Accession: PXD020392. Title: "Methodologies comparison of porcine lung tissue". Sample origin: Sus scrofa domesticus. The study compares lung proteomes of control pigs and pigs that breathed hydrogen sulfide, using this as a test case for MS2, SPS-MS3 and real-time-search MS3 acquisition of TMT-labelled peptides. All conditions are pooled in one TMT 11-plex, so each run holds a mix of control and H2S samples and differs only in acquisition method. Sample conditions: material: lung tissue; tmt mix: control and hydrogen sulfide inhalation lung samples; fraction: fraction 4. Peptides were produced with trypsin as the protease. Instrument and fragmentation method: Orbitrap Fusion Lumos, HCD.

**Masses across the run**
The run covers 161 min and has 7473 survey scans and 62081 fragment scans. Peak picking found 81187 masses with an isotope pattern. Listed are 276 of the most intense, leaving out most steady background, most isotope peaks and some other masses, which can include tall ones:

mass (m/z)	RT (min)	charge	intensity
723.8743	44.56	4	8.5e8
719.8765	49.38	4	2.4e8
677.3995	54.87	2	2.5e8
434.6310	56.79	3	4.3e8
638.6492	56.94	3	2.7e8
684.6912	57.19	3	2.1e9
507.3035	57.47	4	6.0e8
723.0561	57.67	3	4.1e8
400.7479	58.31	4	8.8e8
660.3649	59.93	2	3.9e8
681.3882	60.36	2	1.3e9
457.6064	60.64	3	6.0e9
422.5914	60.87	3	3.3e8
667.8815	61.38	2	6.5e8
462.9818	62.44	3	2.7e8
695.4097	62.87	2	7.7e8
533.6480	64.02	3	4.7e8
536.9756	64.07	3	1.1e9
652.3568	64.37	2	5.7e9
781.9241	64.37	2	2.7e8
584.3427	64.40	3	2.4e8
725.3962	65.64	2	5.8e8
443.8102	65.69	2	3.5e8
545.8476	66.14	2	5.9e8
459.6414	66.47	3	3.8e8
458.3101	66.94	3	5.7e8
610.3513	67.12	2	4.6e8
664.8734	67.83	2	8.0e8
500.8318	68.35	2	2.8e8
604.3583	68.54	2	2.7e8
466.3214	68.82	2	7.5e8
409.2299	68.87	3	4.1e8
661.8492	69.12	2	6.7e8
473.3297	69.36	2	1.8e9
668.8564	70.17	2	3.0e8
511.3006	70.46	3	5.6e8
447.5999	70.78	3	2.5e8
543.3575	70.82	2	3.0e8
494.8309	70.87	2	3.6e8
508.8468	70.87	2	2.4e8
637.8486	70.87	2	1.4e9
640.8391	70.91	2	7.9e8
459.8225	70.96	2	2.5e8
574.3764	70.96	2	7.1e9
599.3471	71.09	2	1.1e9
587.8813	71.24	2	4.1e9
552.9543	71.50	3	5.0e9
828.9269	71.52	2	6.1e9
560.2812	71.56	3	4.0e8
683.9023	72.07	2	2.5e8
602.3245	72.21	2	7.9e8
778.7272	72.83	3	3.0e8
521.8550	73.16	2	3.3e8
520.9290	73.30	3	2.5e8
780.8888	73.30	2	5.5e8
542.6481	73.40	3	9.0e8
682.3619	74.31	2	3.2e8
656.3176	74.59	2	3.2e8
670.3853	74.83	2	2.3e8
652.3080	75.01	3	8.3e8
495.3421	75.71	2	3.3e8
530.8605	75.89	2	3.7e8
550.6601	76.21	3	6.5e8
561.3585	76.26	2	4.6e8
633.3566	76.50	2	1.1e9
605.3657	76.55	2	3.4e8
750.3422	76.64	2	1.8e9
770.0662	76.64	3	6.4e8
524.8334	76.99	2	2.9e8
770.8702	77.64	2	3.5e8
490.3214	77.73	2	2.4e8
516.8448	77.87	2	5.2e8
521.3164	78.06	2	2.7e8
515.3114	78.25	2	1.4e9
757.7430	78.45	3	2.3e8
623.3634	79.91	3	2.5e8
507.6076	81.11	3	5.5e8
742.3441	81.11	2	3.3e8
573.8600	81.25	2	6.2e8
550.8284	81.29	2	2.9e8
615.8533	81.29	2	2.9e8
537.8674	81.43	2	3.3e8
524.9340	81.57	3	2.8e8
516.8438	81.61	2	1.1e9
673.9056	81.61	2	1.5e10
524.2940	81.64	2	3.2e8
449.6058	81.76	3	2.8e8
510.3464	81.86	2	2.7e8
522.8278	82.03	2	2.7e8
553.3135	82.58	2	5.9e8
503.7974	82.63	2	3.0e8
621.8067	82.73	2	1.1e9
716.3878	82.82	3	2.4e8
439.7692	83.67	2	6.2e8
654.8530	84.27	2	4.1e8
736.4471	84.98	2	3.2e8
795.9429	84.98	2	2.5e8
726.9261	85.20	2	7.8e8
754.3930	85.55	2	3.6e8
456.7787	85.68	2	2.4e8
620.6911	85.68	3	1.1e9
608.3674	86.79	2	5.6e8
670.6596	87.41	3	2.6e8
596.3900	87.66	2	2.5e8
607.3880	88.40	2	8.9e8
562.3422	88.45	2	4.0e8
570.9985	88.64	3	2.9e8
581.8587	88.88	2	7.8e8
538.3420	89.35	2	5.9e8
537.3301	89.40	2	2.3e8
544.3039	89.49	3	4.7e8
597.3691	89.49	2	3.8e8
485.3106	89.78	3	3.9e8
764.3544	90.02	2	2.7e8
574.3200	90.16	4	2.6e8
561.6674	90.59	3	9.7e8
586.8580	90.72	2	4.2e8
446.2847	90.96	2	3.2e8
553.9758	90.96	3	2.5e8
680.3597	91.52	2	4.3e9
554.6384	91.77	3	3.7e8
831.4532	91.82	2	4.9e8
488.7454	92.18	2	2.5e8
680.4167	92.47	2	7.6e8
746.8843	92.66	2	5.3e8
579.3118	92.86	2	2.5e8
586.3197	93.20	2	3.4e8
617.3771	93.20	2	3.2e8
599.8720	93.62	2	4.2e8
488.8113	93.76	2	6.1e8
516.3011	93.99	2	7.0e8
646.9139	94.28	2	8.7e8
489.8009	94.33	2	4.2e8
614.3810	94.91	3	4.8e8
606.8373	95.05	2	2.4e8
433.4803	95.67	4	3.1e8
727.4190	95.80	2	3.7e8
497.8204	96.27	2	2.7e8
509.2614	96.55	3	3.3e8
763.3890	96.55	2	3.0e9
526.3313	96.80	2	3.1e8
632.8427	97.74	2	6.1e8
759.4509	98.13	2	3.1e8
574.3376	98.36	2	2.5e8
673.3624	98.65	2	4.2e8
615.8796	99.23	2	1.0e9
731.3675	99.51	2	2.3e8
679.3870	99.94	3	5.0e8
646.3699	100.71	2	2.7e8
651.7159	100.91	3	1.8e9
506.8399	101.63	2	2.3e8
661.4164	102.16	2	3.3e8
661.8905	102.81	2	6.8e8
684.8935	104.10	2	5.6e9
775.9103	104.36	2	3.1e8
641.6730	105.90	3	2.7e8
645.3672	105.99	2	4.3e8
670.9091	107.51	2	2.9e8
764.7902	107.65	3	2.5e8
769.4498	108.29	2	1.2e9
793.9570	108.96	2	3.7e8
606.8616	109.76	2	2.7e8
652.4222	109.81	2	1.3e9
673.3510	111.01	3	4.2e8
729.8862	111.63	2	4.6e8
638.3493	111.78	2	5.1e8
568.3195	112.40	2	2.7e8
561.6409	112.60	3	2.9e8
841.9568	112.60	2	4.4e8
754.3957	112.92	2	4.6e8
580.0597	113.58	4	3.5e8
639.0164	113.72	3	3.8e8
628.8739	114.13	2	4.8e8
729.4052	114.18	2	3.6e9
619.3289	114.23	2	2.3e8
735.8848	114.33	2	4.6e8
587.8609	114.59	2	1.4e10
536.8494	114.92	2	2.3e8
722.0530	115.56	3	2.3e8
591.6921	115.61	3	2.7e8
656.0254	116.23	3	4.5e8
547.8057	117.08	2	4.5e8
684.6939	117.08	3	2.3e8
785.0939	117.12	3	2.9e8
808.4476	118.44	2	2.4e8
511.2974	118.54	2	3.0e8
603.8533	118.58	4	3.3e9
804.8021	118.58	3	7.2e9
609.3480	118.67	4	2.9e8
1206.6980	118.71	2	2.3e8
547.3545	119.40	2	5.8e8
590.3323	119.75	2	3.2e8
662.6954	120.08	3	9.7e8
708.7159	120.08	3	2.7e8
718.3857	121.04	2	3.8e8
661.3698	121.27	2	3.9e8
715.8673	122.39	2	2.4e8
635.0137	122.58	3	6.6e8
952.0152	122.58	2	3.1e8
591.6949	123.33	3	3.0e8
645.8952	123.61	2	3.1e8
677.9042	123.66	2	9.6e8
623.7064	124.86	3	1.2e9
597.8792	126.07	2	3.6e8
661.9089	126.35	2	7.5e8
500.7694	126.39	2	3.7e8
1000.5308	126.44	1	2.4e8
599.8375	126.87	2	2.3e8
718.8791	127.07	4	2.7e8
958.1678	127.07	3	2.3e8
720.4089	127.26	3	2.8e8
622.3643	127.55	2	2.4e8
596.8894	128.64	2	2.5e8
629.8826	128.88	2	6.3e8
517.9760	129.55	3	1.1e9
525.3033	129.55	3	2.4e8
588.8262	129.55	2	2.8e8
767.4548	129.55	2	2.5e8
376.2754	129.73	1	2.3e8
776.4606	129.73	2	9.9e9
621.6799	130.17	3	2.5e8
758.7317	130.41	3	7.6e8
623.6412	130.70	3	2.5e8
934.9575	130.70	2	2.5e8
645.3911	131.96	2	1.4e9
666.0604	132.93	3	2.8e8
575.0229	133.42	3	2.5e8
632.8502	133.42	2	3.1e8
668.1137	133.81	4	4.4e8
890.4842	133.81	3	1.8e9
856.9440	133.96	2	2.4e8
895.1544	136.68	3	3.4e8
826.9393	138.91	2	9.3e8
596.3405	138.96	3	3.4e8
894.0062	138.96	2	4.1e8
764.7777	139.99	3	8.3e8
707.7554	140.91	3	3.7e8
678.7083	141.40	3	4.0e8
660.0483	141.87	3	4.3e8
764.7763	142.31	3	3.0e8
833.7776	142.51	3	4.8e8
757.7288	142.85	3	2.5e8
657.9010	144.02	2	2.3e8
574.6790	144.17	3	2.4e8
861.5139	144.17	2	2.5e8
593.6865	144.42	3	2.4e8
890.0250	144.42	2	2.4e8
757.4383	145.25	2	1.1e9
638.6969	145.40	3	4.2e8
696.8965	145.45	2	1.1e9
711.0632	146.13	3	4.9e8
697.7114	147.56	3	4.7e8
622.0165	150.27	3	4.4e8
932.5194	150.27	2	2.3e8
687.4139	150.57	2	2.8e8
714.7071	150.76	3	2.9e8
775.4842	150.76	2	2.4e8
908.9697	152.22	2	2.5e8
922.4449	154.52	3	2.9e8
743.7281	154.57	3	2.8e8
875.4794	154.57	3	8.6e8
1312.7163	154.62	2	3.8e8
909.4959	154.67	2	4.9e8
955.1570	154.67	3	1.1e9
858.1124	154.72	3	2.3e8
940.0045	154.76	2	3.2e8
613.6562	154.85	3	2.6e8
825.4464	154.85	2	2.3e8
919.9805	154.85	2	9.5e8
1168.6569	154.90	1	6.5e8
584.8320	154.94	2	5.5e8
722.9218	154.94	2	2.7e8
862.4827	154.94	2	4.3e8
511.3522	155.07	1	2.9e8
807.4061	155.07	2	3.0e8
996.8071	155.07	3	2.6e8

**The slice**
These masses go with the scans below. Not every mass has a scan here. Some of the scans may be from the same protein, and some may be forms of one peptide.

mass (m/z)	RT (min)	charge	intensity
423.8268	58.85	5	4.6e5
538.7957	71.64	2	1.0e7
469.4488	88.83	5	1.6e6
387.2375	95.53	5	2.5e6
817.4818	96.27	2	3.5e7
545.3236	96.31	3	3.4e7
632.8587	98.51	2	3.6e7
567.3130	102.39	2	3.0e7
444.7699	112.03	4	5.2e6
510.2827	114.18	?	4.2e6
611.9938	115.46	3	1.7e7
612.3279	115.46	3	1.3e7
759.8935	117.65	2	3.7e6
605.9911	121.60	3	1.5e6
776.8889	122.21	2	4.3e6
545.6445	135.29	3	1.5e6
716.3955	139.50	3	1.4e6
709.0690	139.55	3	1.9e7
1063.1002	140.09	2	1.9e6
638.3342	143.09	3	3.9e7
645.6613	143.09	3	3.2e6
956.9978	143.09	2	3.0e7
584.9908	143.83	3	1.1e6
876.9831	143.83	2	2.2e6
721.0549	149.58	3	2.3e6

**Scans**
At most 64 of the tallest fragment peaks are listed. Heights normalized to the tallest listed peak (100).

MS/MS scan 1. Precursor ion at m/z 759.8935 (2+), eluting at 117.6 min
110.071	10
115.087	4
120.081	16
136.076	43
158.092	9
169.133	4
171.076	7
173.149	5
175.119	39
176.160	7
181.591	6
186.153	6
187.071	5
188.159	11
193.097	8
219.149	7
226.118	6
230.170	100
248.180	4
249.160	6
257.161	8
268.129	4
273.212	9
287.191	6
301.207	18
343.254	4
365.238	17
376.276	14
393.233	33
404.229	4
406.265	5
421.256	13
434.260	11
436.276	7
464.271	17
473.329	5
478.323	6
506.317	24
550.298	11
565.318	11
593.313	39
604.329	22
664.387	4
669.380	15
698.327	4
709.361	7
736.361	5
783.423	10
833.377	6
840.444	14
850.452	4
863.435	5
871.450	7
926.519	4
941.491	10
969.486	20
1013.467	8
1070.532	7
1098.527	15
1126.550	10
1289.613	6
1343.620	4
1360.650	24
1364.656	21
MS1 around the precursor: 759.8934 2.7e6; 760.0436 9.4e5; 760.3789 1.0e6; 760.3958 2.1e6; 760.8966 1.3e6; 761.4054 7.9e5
Interpreted peaks: [(120.081, "F immonium"), (136.076, "Y immonium"), (158.092, "y1-NH3"), (175.119, "y1"), (187.071, "internal-GE"), (230.170, "intact tag"), (257.161, "y2-NH3"), (365.238, "a1"), (393.233, "b1"), (404.229, "y3-NH3"), (421.256, "y3"), (478.323, "a2"), (506.317, "b2"), (550.298, "y4"), (669.380, "b3"), (736.361, "y6"), (783.423, "b4"), (833.377, "y7-NH3"), (840.444, "b5"), (941.491, "a6"), (969.486, "b6"), (1013.467, "y8"), (1070.532, "a7"), (1098.527, "b7"), (1126.550, "y9")]
Proposed sequence: (+229.16)-YLYNGEEFVR
Est. probability: 99%
Source protein: a variant or close relative of HLA class II histocompatibility antigen, DRB1-4 beta chain isoform X2 (A0A480VMH3)

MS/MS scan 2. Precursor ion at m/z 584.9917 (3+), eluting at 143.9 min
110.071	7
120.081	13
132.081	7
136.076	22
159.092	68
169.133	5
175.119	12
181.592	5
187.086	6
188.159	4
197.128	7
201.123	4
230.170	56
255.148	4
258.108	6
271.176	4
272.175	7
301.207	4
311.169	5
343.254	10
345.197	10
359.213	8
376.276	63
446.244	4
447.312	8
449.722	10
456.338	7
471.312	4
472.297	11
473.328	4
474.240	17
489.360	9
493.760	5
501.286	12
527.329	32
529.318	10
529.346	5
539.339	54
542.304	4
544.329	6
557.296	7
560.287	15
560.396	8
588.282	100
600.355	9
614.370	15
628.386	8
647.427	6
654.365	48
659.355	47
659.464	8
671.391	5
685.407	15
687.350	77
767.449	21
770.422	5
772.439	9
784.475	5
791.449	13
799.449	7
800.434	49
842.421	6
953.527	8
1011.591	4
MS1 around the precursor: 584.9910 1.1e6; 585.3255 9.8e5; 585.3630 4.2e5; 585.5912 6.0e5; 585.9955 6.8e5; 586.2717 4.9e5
Interpreted peaks: [(136.076, "Y immonium"), (159.092, "W immonium"), (230.170, "intact tag"), (345.197, "b1"), (376.276, "y1"), (446.244, "a2"), (474.240, "b2"), (539.339, "y2"), (560.287, "a3"), (588.282, "b3"), (654.365, "y3"), (659.355, "a4"), (687.350, "b4"), (767.449, "y4"), (772.439, "a5"), (800.434, "b5"), (953.527, "y5")]
Proposed sequence: (+229.16)-DENVLWLDYK(+229.16)
Est. probability: 99%
Source protein: Pyruvate kinase (PKM, A0A0B8S031)

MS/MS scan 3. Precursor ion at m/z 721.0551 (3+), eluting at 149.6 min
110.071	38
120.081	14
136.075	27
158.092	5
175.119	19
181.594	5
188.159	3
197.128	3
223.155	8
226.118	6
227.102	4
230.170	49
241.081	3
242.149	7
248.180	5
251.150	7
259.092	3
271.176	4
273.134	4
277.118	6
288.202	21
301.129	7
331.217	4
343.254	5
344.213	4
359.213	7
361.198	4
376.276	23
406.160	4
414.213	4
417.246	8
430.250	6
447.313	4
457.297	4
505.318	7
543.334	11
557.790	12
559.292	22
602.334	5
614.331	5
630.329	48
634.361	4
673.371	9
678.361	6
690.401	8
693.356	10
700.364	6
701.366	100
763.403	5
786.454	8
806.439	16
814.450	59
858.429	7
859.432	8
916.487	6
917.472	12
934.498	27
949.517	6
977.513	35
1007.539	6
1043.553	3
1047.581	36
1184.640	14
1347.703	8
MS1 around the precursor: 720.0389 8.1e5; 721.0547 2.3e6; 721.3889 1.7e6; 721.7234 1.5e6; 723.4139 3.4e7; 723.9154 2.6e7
Interpreted peaks: [(110.071, "H immonium"), (120.081, "F immonium"), (136.075, "Y immonium"), (158.092, "y1-NH3"), (175.119, "y1"), (223.155, "internal-HL-CO"), (230.170, "intact tag"), (241.081, "internal-EE-H2O"), (242.149, "internal-LQ"), (251.150, "internal-HL"), (259.092, "internal-EE"), (271.176, "y2-NH3"), (273.134, "internal-YH-CO"), (277.118, "internal-FE"), (288.202, "y2"), (301.129, "internal-YH"), (331.217, "a1"), (359.213, "b1"), (406.160, "internal-FEE"), (414.213, "internal-IYH"), (417.246, "y3"), (430.250, "b2"), (557.790, "b8++"), (559.292, "b3"), (602.334, "a4"), (614.331, "b9++"), (630.329, "b4"), (673.371, "a5"), (678.361, "b10++"), (693.356, "y5"), (701.366, "b5"), (786.454, "a6"), (806.439, "y6"), (814.450, "b6"), (916.487, "y7-H2O"), (917.472, "y7-NH3"), (934.498, "y7"), (949.517, "a7"), (977.513, "b7"), (1047.581, "y8"), (1184.640, "y9"), (1347.703, "y10")]
Proposed sequence: (+229.16)-EAEAAIYHLQLFEELR
Est. probability: 99%
Source protein: Pyruvate kinase (PKM, A0A0B8S031)
Probably mixed in: (+229.16)-IAEFTTNLM(+15.99)EEEEK(+229.16) [z=3] - y1 376.276, y2 505.318, b3 543.334, y3 634.361, b4 690.401, y4 763.403

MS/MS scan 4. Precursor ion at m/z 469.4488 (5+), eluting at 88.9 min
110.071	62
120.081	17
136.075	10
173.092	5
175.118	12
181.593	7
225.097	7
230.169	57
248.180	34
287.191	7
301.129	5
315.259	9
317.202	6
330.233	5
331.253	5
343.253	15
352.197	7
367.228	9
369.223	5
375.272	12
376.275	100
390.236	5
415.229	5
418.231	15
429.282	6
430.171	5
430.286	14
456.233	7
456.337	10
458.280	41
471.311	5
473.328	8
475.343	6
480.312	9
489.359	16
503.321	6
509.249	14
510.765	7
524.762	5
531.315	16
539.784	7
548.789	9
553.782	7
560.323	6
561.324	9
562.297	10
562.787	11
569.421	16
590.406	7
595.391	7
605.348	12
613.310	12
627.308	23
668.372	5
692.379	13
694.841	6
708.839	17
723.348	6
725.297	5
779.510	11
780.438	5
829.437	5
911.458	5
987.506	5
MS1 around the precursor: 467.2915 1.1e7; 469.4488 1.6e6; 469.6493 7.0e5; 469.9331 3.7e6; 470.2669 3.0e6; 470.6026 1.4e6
Interpreted peaks: [(110.071, "H immonium"), (120.081, "F immonium"), (136.075, "Y immonium"), (225.097, "internal-SH"), (230.169, "intact tag"), (287.191, "y3-NH3++"), (301.129, "internal-YH"), (315.259, "a1"), (343.253, "b1"), (376.275, "y1"), (430.171, "internal-HEY"), (430.286, "a2"), (458.280, "b2"), (489.359, "y2"), (553.782, "b8-H2O++"), (562.787, "b8++"), (590.406, "y3"), (605.348, "b3"), (627.308, "b9++"), (692.379, "b4"), (708.839, "b10++"), (829.437, "b5"), (987.506, "b7")]
Proposed sequence: (+229.16)-LN(+0.98)FSHGTHEYHAETIK(+229.16)
Est. probability: 99%
Source protein: Pyruvate kinase (PKM, A0A0B8S031)

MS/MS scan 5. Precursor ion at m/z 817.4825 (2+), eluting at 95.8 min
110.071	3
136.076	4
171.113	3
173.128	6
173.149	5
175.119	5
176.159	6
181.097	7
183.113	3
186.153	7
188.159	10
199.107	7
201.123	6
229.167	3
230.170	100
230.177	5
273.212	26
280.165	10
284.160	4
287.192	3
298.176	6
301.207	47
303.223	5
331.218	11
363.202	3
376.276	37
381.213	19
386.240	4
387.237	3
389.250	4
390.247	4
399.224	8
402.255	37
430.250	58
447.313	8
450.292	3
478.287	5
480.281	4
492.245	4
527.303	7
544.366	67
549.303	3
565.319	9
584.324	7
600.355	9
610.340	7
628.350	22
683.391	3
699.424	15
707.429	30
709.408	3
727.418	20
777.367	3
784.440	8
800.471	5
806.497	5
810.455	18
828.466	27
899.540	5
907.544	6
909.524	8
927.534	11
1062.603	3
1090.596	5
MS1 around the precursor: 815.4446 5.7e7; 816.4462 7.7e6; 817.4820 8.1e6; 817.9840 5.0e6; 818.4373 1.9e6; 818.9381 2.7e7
Interpreted peaks: [(136.076, "Y immonium"), (171.113, "internal-PT-CO"), (173.128, "internal-TV-CO"), (181.097, "internal-PT-H2O"), (183.113, "internal-TV-H2O"), (199.107, "internal-PT"), (201.123, "internal-TV"), (230.170, "intact tag"), (273.212, "a1"), (280.165, "internal-PTV-H2O"), (298.176, "internal-PTV"), (301.207, "b1"), (376.276, "y1"), (399.224, "internal-PTVT"), (402.255, "a2"), (430.250, "b2"), (447.313, "y2"), (527.303, "b3"), (544.366, "y3"), (600.355, "a4"), (610.340, "b4-H2O"), (628.350, "b4"), (699.424, "a5"), (707.429, "y4"), (709.408, "b5-H2O"), (727.418, "b5"), (800.471, "a6"), (806.497, "y5"), (810.455, "b6-H2O"), (828.466, "b6"), (899.540, "a7"), (907.544, "y6"), (909.524, "b7-H2O"), (927.534, "b7"), (1062.603, "a8"), (1090.596, "b8")]
Proposed sequence: (+229.16)-AEPTVTVYPAK(+229.16)
Est. probability: 99%
Source protein: HLA class II histocompatibility antigen, DRB1-4 beta chain isoform X2 (A0A480VMH3)

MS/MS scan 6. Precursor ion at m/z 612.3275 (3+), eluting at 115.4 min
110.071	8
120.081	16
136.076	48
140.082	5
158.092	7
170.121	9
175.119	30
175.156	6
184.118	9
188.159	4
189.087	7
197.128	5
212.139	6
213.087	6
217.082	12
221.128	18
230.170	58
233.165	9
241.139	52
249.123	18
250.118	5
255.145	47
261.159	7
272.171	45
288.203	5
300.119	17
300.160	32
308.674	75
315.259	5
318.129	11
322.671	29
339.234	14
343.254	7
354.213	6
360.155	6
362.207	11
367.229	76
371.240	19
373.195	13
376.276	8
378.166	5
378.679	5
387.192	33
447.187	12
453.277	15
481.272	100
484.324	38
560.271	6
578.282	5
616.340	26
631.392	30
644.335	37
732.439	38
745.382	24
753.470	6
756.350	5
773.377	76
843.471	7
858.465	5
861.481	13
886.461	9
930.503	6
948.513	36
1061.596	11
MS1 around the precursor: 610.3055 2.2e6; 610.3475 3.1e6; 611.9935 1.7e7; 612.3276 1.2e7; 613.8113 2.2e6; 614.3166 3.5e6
Interpreted peaks: [(110.071, "H immonium"), (120.081, "F immonium"), (136.076, "Y immonium"), (158.092, "y1-NH3"), (175.119, "y1"), (184.118, "b1++"), (189.087, "internal-SE-CO"), (197.128, "internal-VP"), (217.082, "internal-SE"), (221.128, "internal-TF-CO"), (230.170, "intact tag"), (233.165, "internal-FL-CO"), (241.139, "b2++"), (249.123, "internal-TF"), (255.145, "y2-NH3"), (261.159, "internal-FL"), (272.171, "y2"), (300.119, "internal-SET-H2O"), (318.129, "internal-SET"), (322.671, "b3++"), (339.234, "a1"), (354.213, "y3-NH3"), (360.155, "internal-ETF-H2O"), (362.207, "internal-TFL"), (367.229, "b1"), (371.240, "y3"), (378.166, "internal-ETF"), (378.679, "b4-NH3++"), (387.192, "b4++"), (453.277, "a2"), (481.272, "b2"), (484.324, "y4"), (616.340, "a3"), (631.392, "y5"), (644.335, "b3"), (732.439, "y6"), (745.382, "a4"), (756.350, "b4-NH3"), (773.377, "b4"), (843.471, "y7-H2O"), (858.465, "a5"), (861.481, "y7"), (886.461, "b5"), (930.503, "y8-H2O"), (948.513, "y8"), (1061.596, "y9")]
Proposed sequence: (+229.16)-HNYEISETFLVPR at M+1
Est. probability: 99%
Source protein: a variant or close relative of HLA class II histocompatibility antigen, DRB1-4 beta chain isoform X2 (A0A480VMH3)

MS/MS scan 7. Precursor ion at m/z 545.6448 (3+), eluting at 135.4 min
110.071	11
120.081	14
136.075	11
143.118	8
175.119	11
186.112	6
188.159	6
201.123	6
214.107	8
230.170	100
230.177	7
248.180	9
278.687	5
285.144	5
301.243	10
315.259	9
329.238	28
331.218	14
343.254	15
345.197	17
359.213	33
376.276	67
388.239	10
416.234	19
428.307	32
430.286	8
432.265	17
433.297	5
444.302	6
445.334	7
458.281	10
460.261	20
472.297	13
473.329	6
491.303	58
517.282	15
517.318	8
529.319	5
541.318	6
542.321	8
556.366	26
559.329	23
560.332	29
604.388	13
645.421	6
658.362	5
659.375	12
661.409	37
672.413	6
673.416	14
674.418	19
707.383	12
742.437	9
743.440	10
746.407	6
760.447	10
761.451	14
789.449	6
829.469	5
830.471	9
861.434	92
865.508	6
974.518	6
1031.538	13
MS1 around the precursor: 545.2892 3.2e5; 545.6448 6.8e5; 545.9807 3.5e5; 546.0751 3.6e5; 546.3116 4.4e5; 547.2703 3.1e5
Interpreted peaks: [(230.170, "intact tag"), (301.243, "a1"), (329.238, "b1"), (376.276, "y1"), (428.307, "b2"), (491.303, "y2"), (556.366, "b3"), (604.388, "y3"), (659.375, "b4"), (661.409, "y4"), (746.407, "b5"), (861.434, "b6"), (974.518, "b7"), (1031.538, "b8")]
Proposed sequence: (+229.16)-VVQCSDLGLDK(+229.16)
Est. probability: 99%
Source protein: Decorin (DCN, Q9XSD9)

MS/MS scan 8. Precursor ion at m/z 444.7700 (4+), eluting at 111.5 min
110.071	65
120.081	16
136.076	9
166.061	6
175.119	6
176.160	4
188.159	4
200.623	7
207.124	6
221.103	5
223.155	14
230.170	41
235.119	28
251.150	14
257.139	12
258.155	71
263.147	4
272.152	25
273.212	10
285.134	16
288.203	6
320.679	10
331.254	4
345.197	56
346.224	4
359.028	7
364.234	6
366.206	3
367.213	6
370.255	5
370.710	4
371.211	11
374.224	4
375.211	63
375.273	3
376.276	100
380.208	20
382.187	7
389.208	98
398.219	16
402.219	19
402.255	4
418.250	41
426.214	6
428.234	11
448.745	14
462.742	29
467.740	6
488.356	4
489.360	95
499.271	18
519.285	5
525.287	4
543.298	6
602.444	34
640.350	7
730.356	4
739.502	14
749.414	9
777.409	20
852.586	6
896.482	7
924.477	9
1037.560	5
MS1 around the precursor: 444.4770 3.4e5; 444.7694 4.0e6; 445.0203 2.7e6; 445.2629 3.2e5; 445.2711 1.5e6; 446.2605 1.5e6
Interpreted peaks: [(110.071, "H immonium"), (120.081, "F immonium"), (207.124, "internal-PH-CO"), (223.155, "internal-LH-CO"), (230.170, "intact tag"), (235.119, "internal-PH"), (251.150, "internal-LH"), (257.139, "internal-HF-CO"), (285.134, "internal-HF"), (345.197, "b1"), (364.234, "internal-LHL"), (370.255, "y4++"), (376.276, "y1"), (382.187, "internal-PHF"), (389.208, "b5++"), (398.219, "internal-HFL"), (418.250, "a2"), (428.234, "b2-H2O"), (462.742, "b6++"), (489.360, "y2"), (519.285, "b7++"), (525.287, "b3-H2O"), (543.298, "b3"), (602.444, "y3"), (640.350, "b4"), (739.502, "y4"), (749.414, "a5"), (777.409, "b5"), (852.586, "y5"), (896.482, "a6"), (924.477, "b6"), (1037.560, "b7")]
Proposed sequence: (+229.16)-DTPPHFLHLLK(+229.16)
Est. probability: 99%
Source protein: a variant or close relative of HLA class II histocompatibility antigen, DRB1-4 beta chain isoform X2 (A0A480VMH3)

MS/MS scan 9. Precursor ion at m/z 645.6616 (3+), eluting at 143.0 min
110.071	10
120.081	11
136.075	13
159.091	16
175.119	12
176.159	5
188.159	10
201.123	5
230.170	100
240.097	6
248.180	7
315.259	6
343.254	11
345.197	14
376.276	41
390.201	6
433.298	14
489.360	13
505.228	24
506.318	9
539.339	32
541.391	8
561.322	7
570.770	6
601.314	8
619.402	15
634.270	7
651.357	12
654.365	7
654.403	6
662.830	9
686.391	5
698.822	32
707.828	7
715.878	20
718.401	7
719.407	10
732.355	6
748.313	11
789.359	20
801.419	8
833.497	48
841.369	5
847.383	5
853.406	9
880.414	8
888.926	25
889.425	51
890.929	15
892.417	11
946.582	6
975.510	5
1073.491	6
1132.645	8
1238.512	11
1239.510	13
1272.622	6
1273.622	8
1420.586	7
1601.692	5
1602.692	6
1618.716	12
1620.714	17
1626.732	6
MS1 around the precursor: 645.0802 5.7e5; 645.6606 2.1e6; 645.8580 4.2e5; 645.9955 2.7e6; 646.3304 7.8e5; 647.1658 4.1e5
Interpreted peaks: [(136.075, "Y immonium"), (159.091, "W immonium"), (230.170, "intact tag"), (376.276, "y1"), (390.201, "b1"), (505.228, "b2"), (539.339, "y2"), (634.270, "b3"), (651.357, "y8++"), (715.878, "y9++"), (748.313, "b4"), (847.383, "b5"), (975.510, "y5")]
Proposed sequence: (+229.16)-C(+57.02)DENVLWLDYK(+229.16) + a sodium ion in place of a proton (+21.982 Da) (site open)
Est. probability: 90%
Source protein: Pyruvate kinase (PKM, A0A0B8S031)

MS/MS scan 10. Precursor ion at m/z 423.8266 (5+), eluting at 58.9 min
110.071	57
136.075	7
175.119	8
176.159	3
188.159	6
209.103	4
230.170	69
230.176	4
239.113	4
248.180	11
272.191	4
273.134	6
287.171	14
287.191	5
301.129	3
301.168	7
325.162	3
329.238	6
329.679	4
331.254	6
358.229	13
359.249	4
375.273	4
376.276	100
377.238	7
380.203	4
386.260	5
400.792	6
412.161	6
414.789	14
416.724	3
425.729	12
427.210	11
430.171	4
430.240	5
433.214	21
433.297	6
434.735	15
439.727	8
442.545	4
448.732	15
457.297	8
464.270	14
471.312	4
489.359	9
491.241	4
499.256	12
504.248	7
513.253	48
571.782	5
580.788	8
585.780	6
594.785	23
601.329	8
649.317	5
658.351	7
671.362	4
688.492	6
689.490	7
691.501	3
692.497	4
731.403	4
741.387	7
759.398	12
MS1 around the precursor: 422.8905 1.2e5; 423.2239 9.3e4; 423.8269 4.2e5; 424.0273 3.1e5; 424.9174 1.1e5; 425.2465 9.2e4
Compared with scan 4, this peptide measures about 228.11 Da lighter. The peaks in common include that scan's y1 and y2. Moved by the same mass, divided by the ion's charge: scan 4's b3 to 377.238 (b1 here), b4 to 464.270 (b2 here), b5 to 601.329 (b3 here), b7 to 759.398 (b5 here), b8++ to 448.732 (b6++ here).
Interpreted peaks: [(110.071, "H immonium"), (136.075, "Y immonium"), (209.103, "internal-HA"), (230.170, "intact tag"), (239.113, "internal-TH"), (273.134, "internal-YH-CO"), (287.191, "y3-NH3++"), (301.129, "internal-YH"), (301.168, "b3++"), (329.679, "b4++"), (359.249, "y1-NH3"), (376.276, "y1"), (377.238, "b1"), (380.203, "b5++"), (412.161, "internal-HEY-H2O"), (430.171, "internal-HEY"), (439.727, "b6-H2O++"), (442.545, "b9+++"), (448.732, "b6++"), (464.270, "b2"), (489.359, "y2"), (504.248, "b7-H2O++"), (513.253, "b7++"), (585.780, "b8-H2O++"), (594.785, "b8++"), (601.329, "b3"), (658.351, "b4"), (731.403, "a5"), (741.387, "b5-H2O"), (759.398, "b5")]
Proposed sequence: (+229.16)-FSHGTHEYHAETIK(+229.16)
Est. probability: 99%
Source protein: Pyruvate kinase (PKM, A0A0B8S031)

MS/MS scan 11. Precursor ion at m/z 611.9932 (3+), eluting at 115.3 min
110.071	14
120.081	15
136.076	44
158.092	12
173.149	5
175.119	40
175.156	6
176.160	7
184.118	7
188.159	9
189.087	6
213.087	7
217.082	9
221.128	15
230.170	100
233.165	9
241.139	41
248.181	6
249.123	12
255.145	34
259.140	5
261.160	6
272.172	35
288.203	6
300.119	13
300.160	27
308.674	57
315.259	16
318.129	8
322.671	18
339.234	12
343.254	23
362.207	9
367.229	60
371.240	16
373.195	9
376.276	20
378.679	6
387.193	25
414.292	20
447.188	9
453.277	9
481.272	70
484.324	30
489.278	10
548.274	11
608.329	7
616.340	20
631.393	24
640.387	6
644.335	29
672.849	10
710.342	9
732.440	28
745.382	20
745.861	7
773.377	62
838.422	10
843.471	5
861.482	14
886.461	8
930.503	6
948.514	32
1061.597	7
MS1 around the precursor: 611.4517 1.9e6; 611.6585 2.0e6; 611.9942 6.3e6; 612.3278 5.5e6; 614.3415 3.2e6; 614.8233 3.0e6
Interpreted peaks: [(110.071, "H immonium"), (120.081, "F immonium"), (136.076, "Y immonium"), (158.092, "y1-NH3"), (175.119, "y1"), (184.118, "b1++"), (189.087, "internal-SE-CO"), (217.082, "internal-SE"), (221.128, "internal-TF-CO"), (230.170, "intact tag"), (233.165, "internal-FL-CO"), (241.139, "b2++"), (249.123, "internal-TF"), (255.145, "y2-NH3"), (261.160, "internal-FL"), (272.172, "y2"), (300.119, "internal-SET-H2O"), (318.129, "internal-SET"), (322.671, "b3++"), (339.234, "a1"), (362.207, "internal-TFL"), (367.229, "b1"), (371.240, "y3"), (378.679, "b4-NH3++"), (387.193, "b4++"), (453.277, "a2"), (481.272, "b2"), (484.324, "y4"), (616.340, "a3"), (631.393, "y5"), (644.335, "b3"), (732.440, "y6"), (745.382, "a4"), (773.377, "b4"), (843.471, "y7-H2O"), (861.482, "y7"), (886.461, "b5"), (930.503, "y8-H2O"), (948.514, "y8"), (1061.597, "y9")]
Proposed sequence: (+229.16)-HNYEISETFLVPR
Est. probability: 99%
Source protein: a variant or close relative of HLA class II histocompatibility antigen, DRB1-4 beta chain isoform X2 (A0A480VMH3)

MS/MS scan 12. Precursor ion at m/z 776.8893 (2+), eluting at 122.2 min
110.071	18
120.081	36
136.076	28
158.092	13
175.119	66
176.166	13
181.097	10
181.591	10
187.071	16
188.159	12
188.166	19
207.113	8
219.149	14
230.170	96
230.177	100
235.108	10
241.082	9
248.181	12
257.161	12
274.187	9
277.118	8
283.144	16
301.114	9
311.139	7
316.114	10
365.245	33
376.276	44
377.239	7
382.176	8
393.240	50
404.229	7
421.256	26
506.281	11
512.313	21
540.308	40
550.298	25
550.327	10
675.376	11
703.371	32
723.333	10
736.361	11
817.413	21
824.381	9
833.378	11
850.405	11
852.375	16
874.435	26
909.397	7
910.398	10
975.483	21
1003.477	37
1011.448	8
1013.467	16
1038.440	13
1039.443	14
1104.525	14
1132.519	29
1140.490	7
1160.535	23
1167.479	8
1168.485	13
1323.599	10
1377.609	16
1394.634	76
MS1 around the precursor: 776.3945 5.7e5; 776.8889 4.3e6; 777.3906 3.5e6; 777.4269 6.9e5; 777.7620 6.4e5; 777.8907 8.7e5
Interpreted peaks: [(120.081, "F immonium"), (136.076, "Y immonium"), (158.092, "y1-NH3"), (175.119, "y1"), (187.071, "internal-GE"), (230.170, "intact tag"), (257.161, "y2-NH3"), (274.187, "y2"), (277.118, "internal-EF"), (283.144, "internal-FY-CO"), (301.114, "internal-NGE"), (311.139, "internal-FY"), (316.114, "internal-GEE"), (365.245, "a1"), (393.240, "b1"), (404.229, "y3-NH3"), (421.256, "y3"), (512.313, "a2"), (540.308, "b2"), (550.298, "y4"), (675.376, "a3"), (703.371, "b3"), (736.361, "y6"), (817.413, "b4"), (833.378, "y7-NH3"), (850.405, "y7"), (874.435, "b5"), (975.483, "a6"), (1003.477, "b6"), (1013.467, "y8"), (1104.525, "a7"), (1132.519, "b7"), (1160.535, "y9")]
Proposed sequence: (+229.16)-YFYNGEEFVR
Est. probability: 99%
Source protein: HLA class II histocompatibility antigen, DRB1-4 beta chain isoform X2 (A0A480VMH3)

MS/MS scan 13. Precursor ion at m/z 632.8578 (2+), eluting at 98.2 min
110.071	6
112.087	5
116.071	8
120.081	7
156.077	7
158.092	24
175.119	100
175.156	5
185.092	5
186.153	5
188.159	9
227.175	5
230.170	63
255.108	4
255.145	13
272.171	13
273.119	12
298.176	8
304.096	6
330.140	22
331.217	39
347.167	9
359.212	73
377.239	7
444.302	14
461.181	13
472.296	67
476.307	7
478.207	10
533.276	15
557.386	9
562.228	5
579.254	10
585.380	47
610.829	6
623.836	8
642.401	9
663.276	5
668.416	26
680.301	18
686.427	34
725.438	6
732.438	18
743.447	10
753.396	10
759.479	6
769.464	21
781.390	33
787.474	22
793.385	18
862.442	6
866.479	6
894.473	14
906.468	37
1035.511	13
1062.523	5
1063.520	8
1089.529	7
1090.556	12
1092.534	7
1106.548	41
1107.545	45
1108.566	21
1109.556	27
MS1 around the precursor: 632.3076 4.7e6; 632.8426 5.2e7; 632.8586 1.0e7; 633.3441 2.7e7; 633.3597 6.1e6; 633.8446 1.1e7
Interpreted peaks: [(112.087, "R-NH3 immonium"), (120.081, "F immonium"), (158.092, "y1-NH3"), (175.119, "y1"), (230.170, "intact tag"), (255.145, "y2-NH3"), (272.171, "y2"), (331.217, "b1"), (533.276, "b3"), (732.438, "y6"), (753.396, "a5"), (781.390, "b5"), (866.479, "a6"), (894.473, "b6")]
Proposed sequence: (+229.16)-TSDTFLVPR
Est. probability: 99%
Source protein: a variant or close relative of HLA class II histocompatibility antigen, DRB1-4 beta chain isoform X2 (A0A480VMH3)
Probably mixed in: (+229.16)-ELLTTMGDR [z=2] - y3 347.167, b2 472.296, y4 478.207, y5 579.254, b3 585.380, y6 680.301, b4 686.427, b5 787.474, y7 793.385, y8 906.468, b8 1090.556

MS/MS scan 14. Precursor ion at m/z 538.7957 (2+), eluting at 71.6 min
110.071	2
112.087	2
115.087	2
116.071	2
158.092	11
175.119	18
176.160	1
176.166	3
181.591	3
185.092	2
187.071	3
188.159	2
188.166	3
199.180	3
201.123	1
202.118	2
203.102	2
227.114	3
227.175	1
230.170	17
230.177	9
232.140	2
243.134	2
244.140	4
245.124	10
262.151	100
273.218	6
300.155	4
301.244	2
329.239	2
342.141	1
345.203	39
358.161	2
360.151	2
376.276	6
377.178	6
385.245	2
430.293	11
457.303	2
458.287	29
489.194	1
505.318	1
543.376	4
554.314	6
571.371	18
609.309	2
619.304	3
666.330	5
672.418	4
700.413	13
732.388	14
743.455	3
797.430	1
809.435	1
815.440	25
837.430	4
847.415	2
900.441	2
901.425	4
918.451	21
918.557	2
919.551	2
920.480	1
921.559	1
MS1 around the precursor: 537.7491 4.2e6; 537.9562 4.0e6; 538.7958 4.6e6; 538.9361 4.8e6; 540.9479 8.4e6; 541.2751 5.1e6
Interpreted peaks: [(112.087, "R-NH3 immonium"), (158.092, "y1-NH3"), (175.119, "y1"), (199.180, "internal-IL-CO"), (227.175, "internal-IL"), (230.170, "intact tag"), (243.134, "internal-LE"), (244.140, "y2-H2O"), (245.124, "y2-NH3"), (262.151, "y2"), (345.203, "b1"), (358.161, "internal-LED"), (360.151, "y3-NH3"), (377.178, "y3"), (430.293, "a2"), (458.287, "b2"), (489.194, "y4-NH3"), (543.376, "a3"), (571.371, "b3"), (619.304, "y5"), (672.418, "a4"), (700.413, "b4"), (732.388, "y6"), (797.430, "b5-H2O"), (815.440, "b5")]
Proposed sequence: (+229.16)-DILEDSR
Est. probability: 75%
Source protein: HLA class II histocompatibility antigen, DRB1-4 beta chain isoform X2 (A0A480VMH3), if the peptide is right

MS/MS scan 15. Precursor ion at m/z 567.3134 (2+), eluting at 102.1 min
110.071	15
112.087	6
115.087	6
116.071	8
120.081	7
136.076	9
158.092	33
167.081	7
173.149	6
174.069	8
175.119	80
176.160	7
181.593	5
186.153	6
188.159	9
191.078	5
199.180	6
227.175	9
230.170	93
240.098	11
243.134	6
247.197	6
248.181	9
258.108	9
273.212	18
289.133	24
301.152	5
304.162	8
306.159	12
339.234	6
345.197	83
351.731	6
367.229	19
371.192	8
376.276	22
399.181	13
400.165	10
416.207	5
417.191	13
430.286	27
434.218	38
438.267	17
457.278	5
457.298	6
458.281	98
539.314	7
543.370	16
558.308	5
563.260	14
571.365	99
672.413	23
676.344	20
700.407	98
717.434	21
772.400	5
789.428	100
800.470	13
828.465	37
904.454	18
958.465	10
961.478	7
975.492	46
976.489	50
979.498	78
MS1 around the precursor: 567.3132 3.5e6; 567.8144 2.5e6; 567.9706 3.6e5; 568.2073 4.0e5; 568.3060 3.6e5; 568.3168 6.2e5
Interpreted peaks: [(112.087, "R-NH3 immonium"), (158.092, "y1-NH3"), (175.119, "y1"), (199.180, "internal-LL-CO"), (227.175, "internal-LL"), (230.170, "intact tag"), (240.098, "internal-EQ-H2O"), (243.134, "internal-LE"), (258.108, "internal-EQ"), (289.133, "y2-NH3"), (306.159, "y2"), (345.197, "b1"), (371.192, "internal-LEQ"), (416.207, "y3-H2O"), (417.191, "y3-NH3"), (430.286, "a2"), (434.218, "y3"), (458.281, "b2"), (543.370, "a3"), (558.308, "prec-H2O++"), (563.260, "y4"), (571.365, "b3"), (672.413, "a4"), (676.344, "y5"), (700.407, "b4"), (772.400, "y6-NH3"), (789.428, "y6"), (800.470, "a5"), (828.465, "b5")]
Proposed sequence: (+229.16)-DLLEQMR
Est. probability: 85%
Not ruled out: (+229.16)-DLIEQMR (15%)
These differ only by I and L, which have the same mass.
Source protein: a variant or close relative of HLA class II histocompatibility antigen, DRB1-4 beta chain isoform X2 (A0A480VMH3)

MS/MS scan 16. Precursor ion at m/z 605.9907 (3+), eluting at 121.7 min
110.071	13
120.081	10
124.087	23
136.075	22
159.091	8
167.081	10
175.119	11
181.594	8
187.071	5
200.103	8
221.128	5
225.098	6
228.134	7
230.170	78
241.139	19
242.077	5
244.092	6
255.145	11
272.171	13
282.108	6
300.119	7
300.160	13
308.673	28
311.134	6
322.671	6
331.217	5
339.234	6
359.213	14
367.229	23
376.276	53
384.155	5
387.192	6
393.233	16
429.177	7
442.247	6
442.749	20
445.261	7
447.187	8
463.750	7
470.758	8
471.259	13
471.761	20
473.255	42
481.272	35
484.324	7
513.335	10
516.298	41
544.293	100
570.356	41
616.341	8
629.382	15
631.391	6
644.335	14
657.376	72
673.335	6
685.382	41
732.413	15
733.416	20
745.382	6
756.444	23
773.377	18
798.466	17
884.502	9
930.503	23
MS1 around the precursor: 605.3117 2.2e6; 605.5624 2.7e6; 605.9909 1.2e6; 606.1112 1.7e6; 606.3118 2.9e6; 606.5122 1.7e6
Interpreted peaks: [(110.071, "H immonium"), (120.081, "F immonium"), (136.075, "Y immonium"), (175.119, "y1"), (230.170, "intact tag"), (241.139, "b2++"), (255.145, "y2-NH3"), (272.171, "y2"), (282.108, "internal-S(-18.01)ET-H2O"), (300.119, "internal-S(-18.01)ET"), (322.671, "b3++"), (339.234, "a1"), (367.229, "b1"), (387.192, "b4++"), (447.187, "internal-S(-18.01)ETF"), (481.272, "b2"), (484.324, "y4"), (616.341, "a3"), (631.391, "y5"), (644.335, "b3"), (745.382, "a4"), (773.377, "b4"), (930.503, "y8")]
Proposed sequence: (+229.16)-HNYEIS(-18.01)ETFLVPR
Est. probability: 50%
Not ruled out: (+229.16)-HNYEISET(-18.01)FLVPR (35%); (+229.16)-HNYEISE(-18.01)TFLVPR (5%)
The doubt is over which residue is modified.
Source protein: a variant or close relative of HLA class II histocompatibility antigen, DRB1-4 beta chain isoform X2 (A0A480VMH3)

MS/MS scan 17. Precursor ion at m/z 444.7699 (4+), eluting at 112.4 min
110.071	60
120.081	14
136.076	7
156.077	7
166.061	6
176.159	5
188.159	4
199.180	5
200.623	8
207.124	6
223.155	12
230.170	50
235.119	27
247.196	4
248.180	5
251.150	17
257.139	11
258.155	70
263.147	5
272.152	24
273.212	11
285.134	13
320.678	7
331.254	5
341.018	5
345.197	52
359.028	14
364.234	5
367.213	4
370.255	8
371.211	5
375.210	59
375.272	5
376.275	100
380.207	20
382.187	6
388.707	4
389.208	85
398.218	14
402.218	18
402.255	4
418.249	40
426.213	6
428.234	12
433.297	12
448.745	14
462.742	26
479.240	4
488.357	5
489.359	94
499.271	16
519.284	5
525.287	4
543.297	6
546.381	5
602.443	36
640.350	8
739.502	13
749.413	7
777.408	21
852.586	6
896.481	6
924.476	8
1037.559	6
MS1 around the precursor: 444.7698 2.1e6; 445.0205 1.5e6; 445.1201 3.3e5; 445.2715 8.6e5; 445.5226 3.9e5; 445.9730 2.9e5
Same precursor as scan 8. Shared peaks include scan 8's b7, b7++, y1, y2, y3, y4, y4++ and y5.
Interpreted peaks: [(110.071, "H immonium"), (120.081, "F immonium"), (207.124, "internal-PH-CO"), (223.155, "internal-LH-CO"), (230.170, "intact tag"), (235.119, "internal-PH"), (251.150, "internal-LH"), (257.139, "internal-HF-CO"), (285.134, "internal-HF"), (345.197, "b1"), (364.234, "internal-LHL"), (370.255, "y4++"), (376.275, "y1"), (382.187, "internal-PHF"), (389.208, "b5++"), (398.218, "internal-HFL"), (418.249, "a2"), (428.234, "b2-H2O"), (462.742, "b6++"), (479.240, "internal-PPHF"), (489.359, "y2"), (519.284, "b7++"), (525.287, "b3-H2O"), (543.297, "b3"), (602.443, "y3"), (640.350, "b4"), (739.502, "y4"), (749.413, "a5"), (777.408, "b5"), (852.586, "y5"), (896.481, "a6"), (924.476, "b6"), (1037.559, "b7")]
Proposed sequence: (+229.16)-DTPPHFLHLLK(+229.16)
Est. probability: 99%
Source protein: a variant or close relative of HLA class II histocompatibility antigen, DRB1-4 beta chain isoform X2 (A0A480VMH3)

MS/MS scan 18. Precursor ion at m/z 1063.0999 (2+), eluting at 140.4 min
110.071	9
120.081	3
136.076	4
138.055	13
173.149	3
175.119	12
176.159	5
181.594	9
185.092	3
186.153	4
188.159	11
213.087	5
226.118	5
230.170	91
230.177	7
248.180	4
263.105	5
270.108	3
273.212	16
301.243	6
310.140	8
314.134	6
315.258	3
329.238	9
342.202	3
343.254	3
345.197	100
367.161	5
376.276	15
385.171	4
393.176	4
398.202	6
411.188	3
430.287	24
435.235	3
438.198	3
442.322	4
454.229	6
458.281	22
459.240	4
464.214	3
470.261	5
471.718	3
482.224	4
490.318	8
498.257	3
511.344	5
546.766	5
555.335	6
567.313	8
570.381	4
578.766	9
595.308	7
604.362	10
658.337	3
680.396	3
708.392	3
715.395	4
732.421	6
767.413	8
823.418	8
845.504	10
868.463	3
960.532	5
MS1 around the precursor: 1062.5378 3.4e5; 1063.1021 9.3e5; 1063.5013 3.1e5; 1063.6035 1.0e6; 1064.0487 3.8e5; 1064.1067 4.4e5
Interpreted peaks: [(230.170, "intact tag"), (310.140, "internal-PPD"), (314.134, "internal-PDT"), (342.202, "internal-LLD"), (345.197, "b1"), (376.276, "y1"), (385.171, "internal-PDTA"), (411.188, "internal-PPDT"), (430.287, "a2"), (458.281, "b2"), (470.261, "internal-LDLQ"), (482.224, "internal-PPDTA"), (490.318, "y2"), (498.257, "internal-PDTAL"), (555.335, "b3"), (595.308, "internal-PPDTAL"), (604.362, "y3"), (715.395, "y4-NH3"), (732.421, "y4"), (767.413, "b5"), (845.504, "y5"), (868.463, "b6"), (960.532, "y6")]
Proposed sequence: (+229.16)-DLPPDTALLDLQNNK(+229.16)
Est. probability: 99%
Source protein: Decorin (DCN, Q9XSD9)

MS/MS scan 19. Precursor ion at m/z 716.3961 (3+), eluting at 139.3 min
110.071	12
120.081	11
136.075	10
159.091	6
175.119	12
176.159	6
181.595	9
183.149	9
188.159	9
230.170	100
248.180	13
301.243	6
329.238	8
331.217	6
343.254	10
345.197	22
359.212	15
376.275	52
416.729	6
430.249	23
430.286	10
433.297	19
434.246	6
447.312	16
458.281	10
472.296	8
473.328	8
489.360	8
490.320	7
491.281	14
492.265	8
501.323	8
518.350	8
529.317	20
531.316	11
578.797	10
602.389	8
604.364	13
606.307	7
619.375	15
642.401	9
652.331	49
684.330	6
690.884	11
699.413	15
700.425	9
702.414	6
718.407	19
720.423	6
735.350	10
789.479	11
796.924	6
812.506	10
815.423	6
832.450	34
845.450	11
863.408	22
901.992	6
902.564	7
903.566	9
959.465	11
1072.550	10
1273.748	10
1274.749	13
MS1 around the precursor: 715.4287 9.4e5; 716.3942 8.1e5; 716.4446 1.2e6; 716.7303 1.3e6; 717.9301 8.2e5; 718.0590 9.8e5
Compared with scan 18, the neutral mass is about 21.98 Da heavier. The peaks in common include that scan's b1, b2, y1, y2 and y3.
Interpreted peaks: [(230.170, "intact tag"), (345.197, "b1"), (376.275, "y1"), (430.286, "a2"), (458.281, "b2"), (490.320, "y2"), (604.364, "y3"), (690.884, "y10++"), (796.924, "y12++"), (845.450, "y13++"), (901.992, "y14++")]
Proposed sequence: (+229.16)-DLPPDTALLDLQNNK(+229.16), carrying a sodium ion in place of a proton (+21.982 Da) at an undetermined site
Est. probability: 90%
Source protein: Decorin (DCN, Q9XSD9)

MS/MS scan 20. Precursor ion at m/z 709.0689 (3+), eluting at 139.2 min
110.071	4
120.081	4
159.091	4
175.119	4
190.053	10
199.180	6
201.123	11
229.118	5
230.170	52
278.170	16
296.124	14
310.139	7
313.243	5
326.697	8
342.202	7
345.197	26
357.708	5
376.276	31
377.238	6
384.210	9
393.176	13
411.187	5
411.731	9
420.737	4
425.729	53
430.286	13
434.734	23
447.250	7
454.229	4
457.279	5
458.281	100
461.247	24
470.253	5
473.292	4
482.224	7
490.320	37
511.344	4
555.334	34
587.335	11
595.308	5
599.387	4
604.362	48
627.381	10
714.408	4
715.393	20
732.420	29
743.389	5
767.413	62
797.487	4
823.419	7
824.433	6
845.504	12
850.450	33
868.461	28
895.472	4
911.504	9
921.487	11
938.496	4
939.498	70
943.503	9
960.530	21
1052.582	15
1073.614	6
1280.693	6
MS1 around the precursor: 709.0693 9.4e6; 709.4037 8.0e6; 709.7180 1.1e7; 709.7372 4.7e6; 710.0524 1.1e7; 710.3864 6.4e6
The same neutral mass as scan 18, at another charge. Shared peaks include scan 18's b5, b6, y1, y2, y3, y4, y5 and y6.
Interpreted peaks: [(201.123, "internal-LD-CO"), (229.118, "internal-LD"), (230.170, "intact tag"), (310.139, "internal-PPD"), (342.202, "internal-LLD"), (345.197, "b1"), (376.276, "y1"), (411.187, "internal-PPDT"), (430.286, "a2"), (458.281, "b2"), (473.292, "y2-NH3"), (482.224, "internal-PPDTA"), (490.320, "y2"), (555.334, "b3"), (587.335, "y3-NH3"), (595.308, "internal-PPDTAL"), (604.362, "y3"), (714.408, "y4-H2O"), (715.393, "y4-NH3"), (732.420, "y4"), (767.413, "b5"), (845.504, "y5"), (850.450, "b6-H2O"), (868.461, "b6"), (911.504, "a7"), (921.487, "b7-H2O"), (939.498, "b7"), (943.503, "y6-NH3"), (960.530, "y6"), (1052.582, "b8"), (1073.614, "y7"), (1280.693, "b10")]
Proposed sequence: (+229.16)-DLPPDTALLDLQNNK(+229.16)
Est. probability: 99%
Source protein: Decorin (DCN, Q9XSD9)

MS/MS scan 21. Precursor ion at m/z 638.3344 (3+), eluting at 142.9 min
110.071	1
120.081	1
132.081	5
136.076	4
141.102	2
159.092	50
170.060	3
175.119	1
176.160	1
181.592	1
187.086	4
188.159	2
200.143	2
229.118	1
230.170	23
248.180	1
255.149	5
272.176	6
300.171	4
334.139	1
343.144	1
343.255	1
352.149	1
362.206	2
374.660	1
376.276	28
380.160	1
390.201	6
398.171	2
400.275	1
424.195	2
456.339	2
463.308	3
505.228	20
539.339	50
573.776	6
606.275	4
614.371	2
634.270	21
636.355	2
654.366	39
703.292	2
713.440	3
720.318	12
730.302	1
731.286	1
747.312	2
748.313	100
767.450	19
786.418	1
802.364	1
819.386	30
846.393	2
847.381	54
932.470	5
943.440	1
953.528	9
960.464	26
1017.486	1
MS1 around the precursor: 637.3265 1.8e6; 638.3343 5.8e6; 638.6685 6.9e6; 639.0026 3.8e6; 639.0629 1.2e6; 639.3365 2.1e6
Compared with scan 9, the neutral mass is about 21.98 Da lighter. The peaks in common include scan 9's b1, b2, b3, b4, b5, y1 and y2. Moved by the same mass: scan 9's y5 to 953.528.
Interpreted peaks: [(136.076, "Y immonium"), (159.092, "W immonium"), (229.118, "internal-LD"), (230.170, "intact tag"), (272.176, "internal-LW-CO"), (300.171, "internal-LW"), (362.206, "a1"), (376.276, "y1"), (390.201, "b1"), (505.228, "b2"), (539.339, "y2"), (606.275, "a3"), (634.270, "b3"), (636.355, "y3-H2O"), (654.366, "y3"), (720.318, "a4"), (730.302, "b4-H2O"), (731.286, "b4-NH3"), (748.313, "b4"), (767.450, "y4"), (819.386, "a5"), (847.381, "b5"), (932.470, "a6"), (943.440, "b6-NH3"), (953.528, "y5"), (960.464, "b6")]
Proposed sequence: (+229.16)-C(+57.02)DENVLWLDYK(+229.16)
Est. probability: 99%
Source protein: Pyruvate kinase (PKM, A0A0B8S031)

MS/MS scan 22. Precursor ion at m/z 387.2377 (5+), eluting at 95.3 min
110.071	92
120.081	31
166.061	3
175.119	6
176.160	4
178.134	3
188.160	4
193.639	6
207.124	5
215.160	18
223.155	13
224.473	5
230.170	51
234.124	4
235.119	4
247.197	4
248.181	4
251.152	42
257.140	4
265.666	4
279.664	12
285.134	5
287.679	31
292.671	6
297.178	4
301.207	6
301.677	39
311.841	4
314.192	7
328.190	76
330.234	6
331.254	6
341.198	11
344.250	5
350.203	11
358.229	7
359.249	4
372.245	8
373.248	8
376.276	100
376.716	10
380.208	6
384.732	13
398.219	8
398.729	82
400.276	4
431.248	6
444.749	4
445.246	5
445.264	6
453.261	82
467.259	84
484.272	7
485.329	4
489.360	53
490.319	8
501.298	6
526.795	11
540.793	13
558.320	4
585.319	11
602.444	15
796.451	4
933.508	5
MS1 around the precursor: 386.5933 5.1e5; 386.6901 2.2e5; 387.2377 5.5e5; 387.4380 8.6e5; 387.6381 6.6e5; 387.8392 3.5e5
Compared with scan 8, the neutral mass is about 156.10 Da heavier. Shared peaks include that scan's y1, y2 and y3. Shifted by that mass, divided by the ion's charge: that scan's b1 to 501.298 (b2 here), b4 to 796.451 (b5 here), b5 to 933.508 (b6 here), b5++ to 467.259 (b6++ here), b6++ to 540.793 (b7++ here).
Interpreted peaks: [(110.071, "H immonium"), (120.081, "F immonium"), (193.639, "b1++"), (207.124, "internal-PH-CO"), (230.170, "intact tag"), (235.119, "internal-PH"), (251.152, "b2++"), (257.140, "internal-HF-CO"), (285.134, "internal-HF"), (292.671, "b3-H2O++"), (301.677, "b3++"), (311.841, "b6+++"), (341.198, "b4-H2O++"), (350.203, "b4++"), (359.249, "y1-NH3"), (376.276, "y1"), (398.219, "internal-HFL"), (398.729, "b5++"), (467.259, "b6++"), (484.272, "b2-NH3"), (489.360, "y2"), (501.298, "b2"), (540.793, "b7++"), (585.319, "b3-NH3"), (602.444, "y3"), (796.451, "b5"), (933.508, "b6")]
Proposed sequence: (+229.16)-RDTPPHFLHLLK(+229.16)
Est. probability: 99%
Source protein: a variant or close relative of HLA class II histocompatibility antigen, DRB1-4 beta chain isoform X2 (A0A480VMH3)

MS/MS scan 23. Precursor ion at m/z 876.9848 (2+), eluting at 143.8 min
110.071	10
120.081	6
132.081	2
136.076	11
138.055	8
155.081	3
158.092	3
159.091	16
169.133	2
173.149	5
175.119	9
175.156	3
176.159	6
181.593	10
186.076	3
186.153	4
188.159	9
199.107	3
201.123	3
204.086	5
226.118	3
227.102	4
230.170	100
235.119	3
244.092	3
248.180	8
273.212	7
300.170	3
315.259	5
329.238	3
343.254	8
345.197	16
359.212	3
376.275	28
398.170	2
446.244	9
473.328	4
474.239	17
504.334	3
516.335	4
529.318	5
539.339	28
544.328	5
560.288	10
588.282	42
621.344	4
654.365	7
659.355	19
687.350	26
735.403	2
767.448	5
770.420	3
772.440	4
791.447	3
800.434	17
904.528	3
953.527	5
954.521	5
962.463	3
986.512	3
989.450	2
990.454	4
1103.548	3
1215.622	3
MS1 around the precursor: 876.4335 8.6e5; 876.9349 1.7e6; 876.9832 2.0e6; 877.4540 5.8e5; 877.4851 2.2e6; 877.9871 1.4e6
The same neutral mass as scan 2, in a different charge state and at about the same time. The peaks in common include that scan's b3, b4, b5, y1, y2, y3, y4 and y5.
Interpreted peaks: [(136.076, "Y immonium"), (159.091, "W immonium"), (230.170, "intact tag"), (244.092, "internal-EN"), (300.170, "internal-LW"), (345.197, "b1"), (376.275, "y1"), (446.244, "a2"), (474.239, "b2"), (539.339, "y2"), (560.288, "a3"), (588.282, "b3"), (654.365, "y3"), (659.355, "a4"), (687.350, "b4"), (767.448, "y4"), (772.440, "a5"), (800.434, "b5"), (953.527, "y5"), (986.512, "b6")]
Proposed sequence: (+229.16)-DENVLWLDYK(+229.16)
Est. probability: 99%
Source protein: Pyruvate kinase (PKM, A0A0B8S031)

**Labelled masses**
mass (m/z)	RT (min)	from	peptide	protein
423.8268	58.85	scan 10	(+229.16)-FSHGTHEYHAETIK(+229.16)	PKM
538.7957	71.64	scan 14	(+229.16)-DILEDSR (uncertain)	HLA class II histocompatibility antigen, DRB1-4 beta chain isoform X2 (A0A480VMH3), if the peptide is right
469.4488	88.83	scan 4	(+229.16)-LN(+0.98)FSHGTHEYHAETIK(+229.16)	PKM
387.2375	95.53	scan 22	(+229.16)-RDTPPHFLHLLK(+229.16)	a variant or close relative of HLA class II histocompatibility antigen, DRB1-4 beta chain isoform X2 (A0A480VMH3)
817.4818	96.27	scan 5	(+229.16)-AEPTVTVYPAK(+229.16)	HLA class II histocompatibility antigen, DRB1-4 beta chain isoform X2 (A0A480VMH3)
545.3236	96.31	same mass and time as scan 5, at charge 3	(+229.16)-AEPTVTVYPAK(+229.16)	HLA class II histocompatibility antigen, DRB1-4 beta chain isoform X2 (A0A480VMH3)
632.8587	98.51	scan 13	(+229.16)-TSDTFLVPR	a variant or close relative of HLA class II histocompatibility antigen, DRB1-4 beta chain isoform X2 (A0A480VMH3)
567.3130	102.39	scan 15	(+229.16)-DLLEQMR	a variant or close relative of HLA class II histocompatibility antigen, DRB1-4 beta chain isoform X2 (A0A480VMH3)
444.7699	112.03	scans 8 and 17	(+229.16)-DTPPHFLHLLK(+229.16)	a variant or close relative of HLA class II histocompatibility antigen, DRB1-4 beta chain isoform X2 (A0A480VMH3)
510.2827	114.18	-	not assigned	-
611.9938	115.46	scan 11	(+229.16)-HNYEISETFLVPR	a variant or close relative of HLA class II histocompatibility antigen, DRB1-4 beta chain isoform X2 (A0A480VMH3)
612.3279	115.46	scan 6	(+229.16)-HNYEISETFLVPR at M+1	a variant or close relative of HLA class II histocompatibility antigen, DRB1-4 beta chain isoform X2 (A0A480VMH3)
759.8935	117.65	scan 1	(+229.16)-YLYNGEEFVR	a variant or close relative of HLA class II histocompatibility antigen, DRB1-4 beta chain isoform X2 (A0A480VMH3)
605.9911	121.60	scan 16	(+229.16)-HNYEIS(-18.01)ETFLVPR (site uncertain)	a variant or close relative of HLA class II histocompatibility antigen, DRB1-4 beta chain isoform X2 (A0A480VMH3)
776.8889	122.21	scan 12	(+229.16)-YFYNGEEFVR	HLA class II histocompatibility antigen, DRB1-4 beta chain isoform X2 (A0A480VMH3)
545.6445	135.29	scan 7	(+229.16)-VVQCSDLGLDK(+229.16)	DCN
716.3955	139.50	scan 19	(+229.16)-DLPPDTALLDLQNNK(+229.16) and a sodium ion in place of a proton (+21.982 Da), position not fixed by the fragments	DCN
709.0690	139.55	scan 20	(+229.16)-DLPPDTALLDLQNNK(+229.16)	DCN
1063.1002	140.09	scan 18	(+229.16)-DLPPDTALLDLQNNK(+229.16)	DCN
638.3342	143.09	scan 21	(+229.16)-C(+57.02)DENVLWLDYK(+229.16)	PKM
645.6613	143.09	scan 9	(+229.16)-C(+57.02)DENVLWLDYK(+229.16), carrying a sodium ion in place of a proton (+21.982 Da) at an undetermined site	PKM
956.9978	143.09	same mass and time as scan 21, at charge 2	(+229.16)-C(+57.02)DENVLWLDYK(+229.16)	PKM
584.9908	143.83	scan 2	(+229.16)-DENVLWLDYK(+229.16)	PKM
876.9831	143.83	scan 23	(+229.16)-DENVLWLDYK(+229.16)	PKM
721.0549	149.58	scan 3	(+229.16)-EAEAAIYHLQLFEELR	PKM

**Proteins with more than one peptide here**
- Scans 1, 5, 6, 8, 11, 12, 13, 15, 16, 17 and 22: 8 peptides of HLA class II histocompatibility antigen, DRB1-4 beta chain isoform X2 (A0A480VMH3) or of its close relatives. Scan 14 may belong here too.
- Scans 2, 3, 4, 9, 10, 21 and 23: 5 peptides of Pyruvate kinase (PKM, A0A0B8S031). These scans cover residues 74-89, 152-162 and 384-399 of its 531 residues.
- Scans 7, 18, 19 and 20: 2 peptides of Decorin (DCN, Q9XSD9). These scans cover residues 65-75 and 79-93 of its 360 residues.